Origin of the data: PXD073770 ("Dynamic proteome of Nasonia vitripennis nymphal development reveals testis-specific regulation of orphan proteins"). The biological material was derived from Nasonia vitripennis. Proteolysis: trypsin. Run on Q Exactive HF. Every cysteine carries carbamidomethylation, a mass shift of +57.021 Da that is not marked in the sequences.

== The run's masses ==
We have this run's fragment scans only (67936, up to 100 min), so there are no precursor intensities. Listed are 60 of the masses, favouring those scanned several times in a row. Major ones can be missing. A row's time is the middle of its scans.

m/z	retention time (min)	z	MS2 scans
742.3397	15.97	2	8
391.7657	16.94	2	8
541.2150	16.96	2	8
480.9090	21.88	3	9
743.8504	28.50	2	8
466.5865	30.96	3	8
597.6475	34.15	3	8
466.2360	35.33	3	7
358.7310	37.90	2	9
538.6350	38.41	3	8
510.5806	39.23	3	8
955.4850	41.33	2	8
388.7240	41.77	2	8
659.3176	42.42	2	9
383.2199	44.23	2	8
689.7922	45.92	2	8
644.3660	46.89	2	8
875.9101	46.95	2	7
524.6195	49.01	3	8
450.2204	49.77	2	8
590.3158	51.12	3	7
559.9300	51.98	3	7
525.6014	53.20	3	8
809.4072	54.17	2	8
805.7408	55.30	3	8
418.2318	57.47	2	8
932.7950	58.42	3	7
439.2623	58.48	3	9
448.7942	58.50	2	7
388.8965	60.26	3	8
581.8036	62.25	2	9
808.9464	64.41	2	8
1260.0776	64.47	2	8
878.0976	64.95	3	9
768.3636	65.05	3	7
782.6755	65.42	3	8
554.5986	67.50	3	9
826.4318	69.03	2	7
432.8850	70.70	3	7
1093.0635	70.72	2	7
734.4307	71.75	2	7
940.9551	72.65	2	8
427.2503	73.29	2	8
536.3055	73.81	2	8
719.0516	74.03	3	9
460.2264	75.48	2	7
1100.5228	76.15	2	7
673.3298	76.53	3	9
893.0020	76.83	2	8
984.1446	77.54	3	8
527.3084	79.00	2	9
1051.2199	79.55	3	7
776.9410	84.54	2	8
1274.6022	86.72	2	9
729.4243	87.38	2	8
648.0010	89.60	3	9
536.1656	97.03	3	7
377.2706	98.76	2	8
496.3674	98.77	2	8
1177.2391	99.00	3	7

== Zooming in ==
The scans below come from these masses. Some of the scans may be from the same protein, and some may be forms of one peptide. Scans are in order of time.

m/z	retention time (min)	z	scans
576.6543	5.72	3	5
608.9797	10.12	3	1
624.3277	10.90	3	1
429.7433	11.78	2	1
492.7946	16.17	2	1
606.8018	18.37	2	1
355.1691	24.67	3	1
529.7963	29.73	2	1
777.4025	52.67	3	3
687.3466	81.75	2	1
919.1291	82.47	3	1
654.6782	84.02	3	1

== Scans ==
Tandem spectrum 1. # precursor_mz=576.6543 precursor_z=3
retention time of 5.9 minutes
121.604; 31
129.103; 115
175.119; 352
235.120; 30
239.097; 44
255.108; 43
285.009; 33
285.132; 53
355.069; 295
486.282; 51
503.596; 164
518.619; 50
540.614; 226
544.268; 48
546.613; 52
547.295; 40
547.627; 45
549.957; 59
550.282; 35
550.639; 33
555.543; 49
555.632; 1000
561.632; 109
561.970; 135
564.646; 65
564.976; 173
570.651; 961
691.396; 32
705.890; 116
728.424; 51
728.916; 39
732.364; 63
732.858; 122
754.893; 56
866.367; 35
Matched peaks: none made
Top hit: unidentified

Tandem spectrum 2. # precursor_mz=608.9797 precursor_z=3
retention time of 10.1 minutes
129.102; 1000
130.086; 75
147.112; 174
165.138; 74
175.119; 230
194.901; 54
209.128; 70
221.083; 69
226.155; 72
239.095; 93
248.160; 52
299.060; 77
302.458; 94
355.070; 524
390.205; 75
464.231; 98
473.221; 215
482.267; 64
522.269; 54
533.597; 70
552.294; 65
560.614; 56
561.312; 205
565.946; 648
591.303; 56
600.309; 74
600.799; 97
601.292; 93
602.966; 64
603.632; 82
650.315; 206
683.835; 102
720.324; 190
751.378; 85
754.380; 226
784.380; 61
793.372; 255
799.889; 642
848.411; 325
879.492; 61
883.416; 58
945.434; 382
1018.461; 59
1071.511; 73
Matched peaks:
ion	m/z
y1 +R	175.119
y3 +QS	390.205
y6 +SQD	720.324
y8 +PQ	945.434
y8²⁺	473.221
y11²⁺ +PEK	650.315
y14²⁺ +PTT	799.889
y14³⁺	533.597
y15²⁺ +P	848.411
y15³⁺	565.946
b2 +KP	226.155
b8	879.492
b2-NH3	209.128
parent-NH3³⁺	602.966
Top hit: KPPTTPEKPQSQDQSR via the M+1 peak
ID confidence: firm
From: Protein kinase domain-containing protein (100119808, A0A7M7PXK7)

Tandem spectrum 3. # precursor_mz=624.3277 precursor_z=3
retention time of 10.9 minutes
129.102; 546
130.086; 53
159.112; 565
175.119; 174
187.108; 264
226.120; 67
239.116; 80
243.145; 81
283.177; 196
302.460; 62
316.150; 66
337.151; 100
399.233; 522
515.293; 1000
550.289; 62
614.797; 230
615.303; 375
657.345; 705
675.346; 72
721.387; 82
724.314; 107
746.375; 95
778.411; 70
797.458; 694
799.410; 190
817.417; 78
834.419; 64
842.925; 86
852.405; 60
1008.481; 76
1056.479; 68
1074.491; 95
Matched peaks:
ion	m/z
y1 +R	175.119
y5	515.293
y8 +PGK	797.458
y8²⁺	399.233
y14²⁺	657.345
y15²⁺ +K	721.387
y16²⁺ +N	778.411
y17²⁺ +E	842.925
b2 +SV	187.108
b3 +E	316.150
b11	1074.491
b13²⁺ +PG	614.797
y17-NH3²⁺	834.419
b11-H2O	1056.479
a2	159.112
int NK	243.145
int PGK	283.177
Top hit: SVENKPSSGSTPGKPAATR
ID confidence: good
From: Protein kinase domain-containing protein (100119808, A0A7M7PXK7)

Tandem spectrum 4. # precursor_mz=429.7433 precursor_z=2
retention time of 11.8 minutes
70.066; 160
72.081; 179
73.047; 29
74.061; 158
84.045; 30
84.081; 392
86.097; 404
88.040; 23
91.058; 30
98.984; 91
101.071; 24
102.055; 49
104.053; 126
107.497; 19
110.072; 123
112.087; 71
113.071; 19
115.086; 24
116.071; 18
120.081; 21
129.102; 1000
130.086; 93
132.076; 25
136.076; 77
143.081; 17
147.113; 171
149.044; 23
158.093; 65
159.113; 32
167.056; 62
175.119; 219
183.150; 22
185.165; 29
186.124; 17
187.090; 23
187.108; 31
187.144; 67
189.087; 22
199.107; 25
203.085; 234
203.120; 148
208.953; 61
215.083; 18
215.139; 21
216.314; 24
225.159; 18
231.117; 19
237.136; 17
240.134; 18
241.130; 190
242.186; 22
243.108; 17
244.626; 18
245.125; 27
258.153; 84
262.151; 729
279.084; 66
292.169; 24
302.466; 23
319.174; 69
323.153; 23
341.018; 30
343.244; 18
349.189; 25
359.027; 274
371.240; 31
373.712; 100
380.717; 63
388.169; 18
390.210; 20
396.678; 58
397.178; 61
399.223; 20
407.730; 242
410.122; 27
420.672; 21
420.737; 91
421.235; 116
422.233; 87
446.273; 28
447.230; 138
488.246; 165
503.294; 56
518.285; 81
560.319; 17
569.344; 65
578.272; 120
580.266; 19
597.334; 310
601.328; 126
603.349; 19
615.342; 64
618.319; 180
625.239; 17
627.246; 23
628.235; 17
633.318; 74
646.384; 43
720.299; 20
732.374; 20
Matched peaks:
ion	m/z
y1 +R	175.119
y2 +S	262.151
y4 +PE	488.246
y4²⁺	244.626
y5 +L	601.328
b2 +TR	258.153
b3 +L	371.240
b5 +PE	597.334
y1-NH3	158.093
y2-NH3	245.125
b2-NH3	241.130
a1	74.061
a3	343.244
parent-H2O²⁺	420.737
parent-NH3²⁺	421.235
immonium P	70.066
immonium E-H2O	84.045
immonium L/I	86.097
immonium E	102.055
immonium R-NH3	112.087
Top hit: TRLPESR
ID confidence: good
From: small monomeric GTPase (100119718, K7IWW9)
Probably mixed in: M[+15.9949]MMQSGR, 2+, precursor 428.68. Ions: b2 279.084, y3 319.174, b3 410.122, y4 447.230, y5 578.272

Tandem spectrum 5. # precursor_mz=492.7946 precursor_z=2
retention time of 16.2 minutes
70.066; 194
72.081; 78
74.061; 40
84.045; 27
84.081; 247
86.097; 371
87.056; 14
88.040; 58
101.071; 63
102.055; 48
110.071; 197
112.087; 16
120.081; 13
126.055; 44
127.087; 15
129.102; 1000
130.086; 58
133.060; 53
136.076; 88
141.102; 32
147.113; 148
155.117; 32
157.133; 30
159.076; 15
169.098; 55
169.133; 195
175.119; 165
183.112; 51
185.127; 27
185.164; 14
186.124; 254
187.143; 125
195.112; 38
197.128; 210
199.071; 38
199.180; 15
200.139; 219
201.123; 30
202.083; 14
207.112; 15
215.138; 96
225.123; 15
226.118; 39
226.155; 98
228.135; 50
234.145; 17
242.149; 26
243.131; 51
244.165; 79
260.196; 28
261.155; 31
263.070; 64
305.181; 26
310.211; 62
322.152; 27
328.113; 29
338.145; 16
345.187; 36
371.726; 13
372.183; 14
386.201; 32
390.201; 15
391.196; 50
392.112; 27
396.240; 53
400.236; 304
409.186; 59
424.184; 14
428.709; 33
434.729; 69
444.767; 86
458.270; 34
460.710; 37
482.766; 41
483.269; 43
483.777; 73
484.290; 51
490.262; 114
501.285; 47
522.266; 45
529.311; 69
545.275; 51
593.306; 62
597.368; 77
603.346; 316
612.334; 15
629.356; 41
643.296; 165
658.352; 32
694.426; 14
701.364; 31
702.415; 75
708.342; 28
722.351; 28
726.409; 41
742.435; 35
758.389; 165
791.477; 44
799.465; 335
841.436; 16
Matched peaks:
ion	m/z
y1 +R	175.119
y3 +SE	391.196
y4 +V	490.262
y5 +I	603.346
y6 +V	702.415
y7 +P	799.465
y7²⁺	400.236
b2 +GK	186.124
b2-NH3	169.098
b4-NH3²⁺	183.112
int PVI	310.211
immonium P	70.066
immonium V	72.081
immonium E-H2O	84.045
immonium K-NH3	84.081
immonium L/I	86.097
immonium E	102.055
immonium R-NH3	112.087
Top hit: GKPVIVSER
ID confidence: firm
From: Ig-like domain-containing protein (A0A7M7J2A6)

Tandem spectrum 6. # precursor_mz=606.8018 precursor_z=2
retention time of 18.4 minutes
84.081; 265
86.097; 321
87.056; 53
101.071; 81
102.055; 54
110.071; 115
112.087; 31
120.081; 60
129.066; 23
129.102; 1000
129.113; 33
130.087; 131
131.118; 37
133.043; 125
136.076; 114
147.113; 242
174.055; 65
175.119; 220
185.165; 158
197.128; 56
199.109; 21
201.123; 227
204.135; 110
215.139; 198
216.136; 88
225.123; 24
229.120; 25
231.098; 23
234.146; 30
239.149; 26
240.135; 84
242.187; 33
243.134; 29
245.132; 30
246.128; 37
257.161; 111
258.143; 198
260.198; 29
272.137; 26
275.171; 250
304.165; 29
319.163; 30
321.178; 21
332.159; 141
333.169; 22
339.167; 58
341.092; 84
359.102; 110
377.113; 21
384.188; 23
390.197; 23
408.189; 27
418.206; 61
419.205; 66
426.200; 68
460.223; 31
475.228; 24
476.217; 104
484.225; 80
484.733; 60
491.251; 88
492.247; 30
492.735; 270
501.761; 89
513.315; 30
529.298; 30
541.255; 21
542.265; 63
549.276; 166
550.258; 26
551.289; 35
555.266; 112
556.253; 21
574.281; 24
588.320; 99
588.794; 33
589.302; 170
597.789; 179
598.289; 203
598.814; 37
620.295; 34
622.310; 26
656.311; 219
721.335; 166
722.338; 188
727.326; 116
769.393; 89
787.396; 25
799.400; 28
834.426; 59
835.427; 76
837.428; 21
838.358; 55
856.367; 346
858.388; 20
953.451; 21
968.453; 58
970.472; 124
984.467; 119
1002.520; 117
Matched peaks:
ion	m/z
y1 +R	175.119
y3 +QD	418.206
y4 +H	555.266
y5 +T	656.311
y6 +I	769.393
y8 +NS	970.472
b2 +EL	243.134
y2-H2O	272.137
y8-NH3	953.451
b2-H2O	225.123
b3-H2O	339.167
b4-H2O	426.200
a1	102.055
a2	215.139
parent-NH3²⁺	598.289
immonium L/I	86.097
immonium N	87.056
immonium Q	101.071
immonium H	110.071
immonium R-NH3	112.087
immonium R	129.113
Top hit: ELNSITHQDR
ID confidence: good
From: Ig-like domain-containing protein (A0A7M7J2A6)

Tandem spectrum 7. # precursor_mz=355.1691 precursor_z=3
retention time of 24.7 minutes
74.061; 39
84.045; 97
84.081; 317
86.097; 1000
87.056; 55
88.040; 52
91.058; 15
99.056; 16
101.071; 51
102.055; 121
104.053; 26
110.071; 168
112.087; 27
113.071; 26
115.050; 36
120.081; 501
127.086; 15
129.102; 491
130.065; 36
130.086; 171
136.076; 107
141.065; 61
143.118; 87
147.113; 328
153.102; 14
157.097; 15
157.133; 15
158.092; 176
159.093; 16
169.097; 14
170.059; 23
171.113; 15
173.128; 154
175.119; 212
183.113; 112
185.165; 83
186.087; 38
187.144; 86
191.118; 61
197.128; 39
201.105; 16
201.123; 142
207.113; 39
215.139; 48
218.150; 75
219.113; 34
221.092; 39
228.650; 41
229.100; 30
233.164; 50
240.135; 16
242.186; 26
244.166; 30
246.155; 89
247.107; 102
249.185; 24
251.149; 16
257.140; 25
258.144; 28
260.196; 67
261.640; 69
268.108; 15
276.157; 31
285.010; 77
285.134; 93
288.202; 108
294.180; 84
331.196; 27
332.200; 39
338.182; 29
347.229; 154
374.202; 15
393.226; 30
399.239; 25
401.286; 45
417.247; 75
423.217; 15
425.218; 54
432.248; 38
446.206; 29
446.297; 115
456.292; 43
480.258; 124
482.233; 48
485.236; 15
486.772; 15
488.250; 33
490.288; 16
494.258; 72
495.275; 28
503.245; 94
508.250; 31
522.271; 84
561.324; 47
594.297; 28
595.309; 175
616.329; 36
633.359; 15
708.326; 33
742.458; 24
Matched peaks:
ion	m/z
y1 +K	147.113
y1²⁺	74.061
y2 +A	218.150
y7	708.326
b2 +AF	219.113
b4 +HF	503.245
y1-H2O	129.102
y1-NH3	130.086
y2-NH3	201.123
b2-H2O	201.105
b4-H2O	485.236
a2	191.118
immonium K-NH3	84.081
immonium N	87.056
immonium D	88.040
immonium H	110.071
immonium F	120.081
Top hit: AFHFGGNDAK
ID confidence: tentative
From: Protein kinase domain-containing protein (100119808, A0A7M7PXK7), if the peptide is right
Probably mixed in: KSTGEIVSLK, 3+, precursor 354.54. Ions: y2 260.196, y3 347.229, b4 374.202, y4 446.297, b6 616.329

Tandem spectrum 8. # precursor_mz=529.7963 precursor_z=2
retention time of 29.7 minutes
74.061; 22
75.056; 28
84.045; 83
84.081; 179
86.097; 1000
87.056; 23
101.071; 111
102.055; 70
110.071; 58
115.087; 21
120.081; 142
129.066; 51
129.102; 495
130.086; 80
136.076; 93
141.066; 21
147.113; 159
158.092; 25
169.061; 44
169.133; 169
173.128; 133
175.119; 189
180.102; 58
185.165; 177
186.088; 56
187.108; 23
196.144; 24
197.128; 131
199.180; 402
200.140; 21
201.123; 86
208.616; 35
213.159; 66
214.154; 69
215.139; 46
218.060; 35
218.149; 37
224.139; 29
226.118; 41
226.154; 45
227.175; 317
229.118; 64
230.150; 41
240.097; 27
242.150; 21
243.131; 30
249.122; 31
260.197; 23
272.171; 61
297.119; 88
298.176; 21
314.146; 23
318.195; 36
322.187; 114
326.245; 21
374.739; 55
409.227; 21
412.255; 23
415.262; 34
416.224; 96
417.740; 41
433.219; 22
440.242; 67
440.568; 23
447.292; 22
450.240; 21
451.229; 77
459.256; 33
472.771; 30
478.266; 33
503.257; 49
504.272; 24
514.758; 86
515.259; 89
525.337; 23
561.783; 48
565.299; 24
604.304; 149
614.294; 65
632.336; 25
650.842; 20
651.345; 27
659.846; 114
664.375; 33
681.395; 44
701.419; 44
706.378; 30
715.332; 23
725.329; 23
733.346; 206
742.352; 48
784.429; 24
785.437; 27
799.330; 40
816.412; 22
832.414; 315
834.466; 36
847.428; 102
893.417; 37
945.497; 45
Matched peaks:
ion	m/z
y1 +R	175.119
y4 +AQE	503.257
y5 +T	604.304
y6 +E	733.346
y7 +V	832.414
y8 +L	945.497
b2 +IL	227.175
b3 +V	326.245
y1-NH3	158.092
y6-H2O	715.332
a2	199.180
immonium T	74.061
immonium E-H2O	84.045
immonium L/I	86.097
immonium Q	101.071
immonium E	102.055
Top hit: ILVETAQER
ID confidence: firm
From: Presenilin (100113489, A0A7M7TD63)

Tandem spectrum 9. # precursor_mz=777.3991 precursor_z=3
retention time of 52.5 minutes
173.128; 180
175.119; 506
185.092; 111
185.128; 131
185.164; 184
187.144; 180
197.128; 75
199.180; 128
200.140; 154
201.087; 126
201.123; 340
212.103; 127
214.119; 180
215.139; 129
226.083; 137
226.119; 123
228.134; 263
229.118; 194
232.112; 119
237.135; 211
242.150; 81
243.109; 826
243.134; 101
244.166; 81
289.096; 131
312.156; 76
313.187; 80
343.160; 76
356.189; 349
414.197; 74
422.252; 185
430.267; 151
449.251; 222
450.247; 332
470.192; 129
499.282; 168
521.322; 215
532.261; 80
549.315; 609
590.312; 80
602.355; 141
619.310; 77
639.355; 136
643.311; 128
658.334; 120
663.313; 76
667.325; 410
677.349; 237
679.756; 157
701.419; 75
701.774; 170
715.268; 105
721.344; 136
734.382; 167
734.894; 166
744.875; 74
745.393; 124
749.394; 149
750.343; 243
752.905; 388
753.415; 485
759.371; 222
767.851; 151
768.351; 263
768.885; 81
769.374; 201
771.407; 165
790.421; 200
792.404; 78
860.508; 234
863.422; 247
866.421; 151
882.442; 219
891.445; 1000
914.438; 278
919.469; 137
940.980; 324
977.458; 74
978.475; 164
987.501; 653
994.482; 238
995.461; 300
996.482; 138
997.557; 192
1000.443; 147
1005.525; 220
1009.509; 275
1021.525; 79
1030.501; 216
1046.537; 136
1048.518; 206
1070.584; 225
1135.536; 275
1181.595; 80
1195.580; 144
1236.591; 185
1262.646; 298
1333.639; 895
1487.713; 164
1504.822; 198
Matched peaks:
ion	m/z
y1 +R	175.119
y5	590.312
y6 +S	677.349
y7 +L	790.421
y8 +E	919.469
y9 +E	1048.518
y10 +S	1135.536
y11 +T	1236.591
y12 +P	1333.639
y12²⁺	667.325
y14²⁺ +LH	792.404
y16²⁺ +PT	891.445
y17²⁺ +V	940.980
y18²⁺ +H	1009.509
b2 +LA	185.128
b3 +Q	313.187
b4 +H	450.247
b5 +V	549.315
b8 +PTL	860.508
b9 +H	997.557
b9²⁺	499.282
y9-H2O	1030.501
y16-H2O²⁺	882.442
a4	422.252
a5	521.322
parent-H2O³⁺	771.407
int PTLH	449.251
Top hit: LAQHVPTLHPTSEELSIGNMR
ID confidence: firm
From: small monomeric GTPase (100119718, K7IWW9)

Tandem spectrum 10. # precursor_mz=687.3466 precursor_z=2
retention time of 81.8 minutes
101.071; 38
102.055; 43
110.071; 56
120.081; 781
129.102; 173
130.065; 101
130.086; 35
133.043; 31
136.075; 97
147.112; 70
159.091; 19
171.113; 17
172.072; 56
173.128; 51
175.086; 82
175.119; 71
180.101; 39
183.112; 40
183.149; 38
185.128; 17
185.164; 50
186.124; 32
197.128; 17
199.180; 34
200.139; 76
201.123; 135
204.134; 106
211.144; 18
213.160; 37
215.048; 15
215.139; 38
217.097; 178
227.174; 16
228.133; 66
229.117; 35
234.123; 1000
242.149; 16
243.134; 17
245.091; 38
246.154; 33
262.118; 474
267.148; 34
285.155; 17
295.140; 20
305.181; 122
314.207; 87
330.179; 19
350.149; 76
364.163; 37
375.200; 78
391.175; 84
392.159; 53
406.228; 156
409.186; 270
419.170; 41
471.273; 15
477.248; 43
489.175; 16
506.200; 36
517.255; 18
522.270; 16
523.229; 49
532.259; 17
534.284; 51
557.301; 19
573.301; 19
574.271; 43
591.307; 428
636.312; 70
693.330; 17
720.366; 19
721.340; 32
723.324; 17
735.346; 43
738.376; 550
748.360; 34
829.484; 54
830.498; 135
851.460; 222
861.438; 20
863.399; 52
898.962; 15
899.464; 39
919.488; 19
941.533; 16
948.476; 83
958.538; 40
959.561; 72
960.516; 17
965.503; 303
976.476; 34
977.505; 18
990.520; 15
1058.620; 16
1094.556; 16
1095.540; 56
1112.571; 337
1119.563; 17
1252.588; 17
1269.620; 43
Matched peaks:
ion	m/z
y1 +K	147.112
y2 +G	204.134
y3 +T	305.181
y4 +T	406.228
y5 +Q	534.284
y6 +G	591.307
y7 +F	738.376
y8 +L	851.460
y9 +N	965.503
y10 +F	1112.571
b2 +NF	262.118
b3 +F	409.186
b4 +N	523.229
b5 +L	636.312
y1-H2O	129.102
y1-NH3	130.086
y2-H2O	186.124
y5-NH3	517.255
y6-H2O	573.301
y7-H2O	720.366
y9-NH3	948.476
y10-H2O	1094.556
y10-NH3	1095.540
b2-NH3	245.091
b3-H2O	391.175
b3-NH3	392.159
b4-NH3	506.200
a2	234.123
int NL-CO	200.139
int NL	228.133
int FNL	375.200
int FFNL	522.270
immonium Q	101.071
immonium F	120.081
Top hit: NFFNLFGQTTGK
ID confidence: firm
From: small monomeric GTPase (100119718, K7IWW9)

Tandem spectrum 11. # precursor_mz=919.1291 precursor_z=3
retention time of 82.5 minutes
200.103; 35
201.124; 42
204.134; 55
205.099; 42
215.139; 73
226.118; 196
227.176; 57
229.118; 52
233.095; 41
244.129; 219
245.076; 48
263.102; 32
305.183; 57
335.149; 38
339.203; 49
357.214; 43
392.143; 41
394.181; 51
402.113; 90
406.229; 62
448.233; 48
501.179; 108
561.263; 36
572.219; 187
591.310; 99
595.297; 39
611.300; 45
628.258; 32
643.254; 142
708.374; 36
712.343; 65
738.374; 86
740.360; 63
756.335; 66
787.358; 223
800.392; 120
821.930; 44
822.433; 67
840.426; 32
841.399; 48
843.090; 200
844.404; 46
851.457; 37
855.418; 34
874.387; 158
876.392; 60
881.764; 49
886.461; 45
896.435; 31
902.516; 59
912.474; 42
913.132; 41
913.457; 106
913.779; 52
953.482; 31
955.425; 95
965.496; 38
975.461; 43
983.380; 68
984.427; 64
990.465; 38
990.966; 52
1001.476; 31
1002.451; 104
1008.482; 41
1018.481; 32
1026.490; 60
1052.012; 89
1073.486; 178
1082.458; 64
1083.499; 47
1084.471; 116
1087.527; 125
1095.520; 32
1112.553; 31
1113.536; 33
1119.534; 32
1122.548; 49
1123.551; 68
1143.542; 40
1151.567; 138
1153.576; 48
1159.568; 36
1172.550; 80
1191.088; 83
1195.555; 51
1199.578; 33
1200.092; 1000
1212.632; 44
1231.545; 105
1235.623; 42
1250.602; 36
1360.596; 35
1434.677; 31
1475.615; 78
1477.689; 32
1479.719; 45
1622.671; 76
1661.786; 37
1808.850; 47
Against scan 10, this peptide measures about 1381.69 Da heavier. Shared peaks include that scan's y2, y3, y4, y6, y7, y8, y9 and y10.
Matched peaks:
ion	m/z
y2 +GK	204.134
y3 +T	305.183
y4 +T	406.229
y6 +GQ	591.310
y7 +F	738.374
y8 +L	851.457
y9 +N	965.496
y10 +F	1112.553
y14²⁺	821.930
y15²⁺ +E	886.461
y17²⁺ +ED	1008.482
y18²⁺ +S	1052.012
y19²⁺ +A	1087.527
y21²⁺ +GA	1151.567
y22²⁺ +P	1200.092
y22³⁺	800.392
y23³⁺ +K	843.090
b2 +ID	229.118
b3 +K	357.214
y22-H2O²⁺	1191.088
b3-H2O	339.203
b14-NH3	1479.719
b14-NH3²⁺	740.360
a2	201.124
parent-H2O³⁺	913.132
parent-NH3³⁺	913.457
int GAA	200.103
int PGA	226.118
y14²⁺ isotope	822.433
Top hit: IDKPGAASEDELRNFFNLFGQTTGK
ID confidence: firm
From: small monomeric GTPase (100119718, K7IWW9)

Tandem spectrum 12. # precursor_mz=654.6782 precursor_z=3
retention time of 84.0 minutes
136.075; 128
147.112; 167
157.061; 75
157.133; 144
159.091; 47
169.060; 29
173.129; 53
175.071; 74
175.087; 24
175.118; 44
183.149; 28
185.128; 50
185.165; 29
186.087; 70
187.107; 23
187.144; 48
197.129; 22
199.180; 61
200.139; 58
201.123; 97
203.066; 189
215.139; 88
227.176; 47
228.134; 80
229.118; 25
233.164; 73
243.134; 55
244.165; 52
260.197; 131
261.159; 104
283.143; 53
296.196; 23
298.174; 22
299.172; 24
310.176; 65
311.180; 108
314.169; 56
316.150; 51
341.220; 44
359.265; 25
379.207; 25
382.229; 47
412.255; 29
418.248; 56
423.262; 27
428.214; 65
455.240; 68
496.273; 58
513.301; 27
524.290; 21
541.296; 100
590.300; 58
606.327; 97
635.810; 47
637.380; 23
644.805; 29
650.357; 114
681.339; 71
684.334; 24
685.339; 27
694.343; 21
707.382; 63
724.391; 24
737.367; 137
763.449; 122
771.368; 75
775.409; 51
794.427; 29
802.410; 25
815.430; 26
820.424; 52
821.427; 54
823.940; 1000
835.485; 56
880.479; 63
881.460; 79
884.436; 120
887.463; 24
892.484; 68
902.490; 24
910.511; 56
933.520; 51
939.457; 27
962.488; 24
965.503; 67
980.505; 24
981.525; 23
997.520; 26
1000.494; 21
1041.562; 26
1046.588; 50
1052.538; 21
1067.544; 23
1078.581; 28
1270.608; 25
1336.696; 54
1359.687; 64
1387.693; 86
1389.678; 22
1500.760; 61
Matched peaks:
ion	m/z
y1 +K	147.112
y2 +L	260.197
y3 +V	359.265
y5 +CS	606.327
y6 +M	737.367
y7 +F	884.436
y8 +L	997.520
y11 +PLE	1336.696
y13²⁺ +GR	775.409
y14²⁺ +P	823.940
y15²⁺ +I	880.479
b2 +SD	203.066
b3 +I	316.150
b9	965.503
b10 +L	1078.581
y4-NH3²⁺	215.139
y14-NH3²⁺	815.430
a2	175.071
int PGR	311.180
int PGRPLE	650.357
Top hit: SDIPGRPLELFMCSVLK
ID confidence: firm
From: small monomeric GTPase (100119718, K7IWW9)

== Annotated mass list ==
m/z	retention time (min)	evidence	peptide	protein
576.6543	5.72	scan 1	no label	-
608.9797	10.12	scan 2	KPPTTPEKPQSQDQSR via the M+1 peak	Protein kinase domain-containing protein (A0A7M7PXK7)
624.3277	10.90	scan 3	SVENKPSSGSTPGKPAATR	Protein kinase domain-containing protein (A0A7M7PXK7)
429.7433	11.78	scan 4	TRLPESR	small monomeric GTPase (K7IWW9)
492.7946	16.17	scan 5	GKPVIVSER	Ig-like domain-containing protein (A0A7M7J2A6)
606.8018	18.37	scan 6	ELNSITHQDR	Ig-like domain-containing protein (A0A7M7J2A6)
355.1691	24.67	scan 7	AFHFGGNDAK (only a guess)	Protein kinase domain-containing protein (A0A7M7PXK7), if the peptide is right
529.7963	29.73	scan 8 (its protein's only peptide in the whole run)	ILVETAQER	Presenilin (A0A7M7TD63) (rests on one peptide)
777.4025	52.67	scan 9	LAQHVPTLHPTSEELSIGNMR	small monomeric GTPase (K7IWW9)
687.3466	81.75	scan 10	NFFNLFGQTTGK	small monomeric GTPase (K7IWW9)
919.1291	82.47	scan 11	IDKPGAASEDELRNFFNLFGQTTGK	small monomeric GTPase (K7IWW9)
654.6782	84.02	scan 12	SDIPGRPLELFMCSVLK	small monomeric GTPase (K7IWW9)

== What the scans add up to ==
- Scans 2 and 3: 2 peptides of Protein kinase domain-containing protein (100119808, A0A7M7PXK7). These scans cover residues 523-538 and 541-559 of its 1633 residues. Scan 7 may belong here too.
- Scans 4, 9, 10, 11 and 12: 5 peptides of small monomeric GTPase (100119718, K7IWW9). These scans cover residues 45-65, 101-107, 131-155 and 161-177 of its 193 residues.
- Scans 5 and 6: 2 peptides of Ig-like domain-containing protein (A0A7M7J2A6). These scans cover residues 139-147 and 196-205 of its 304 residues.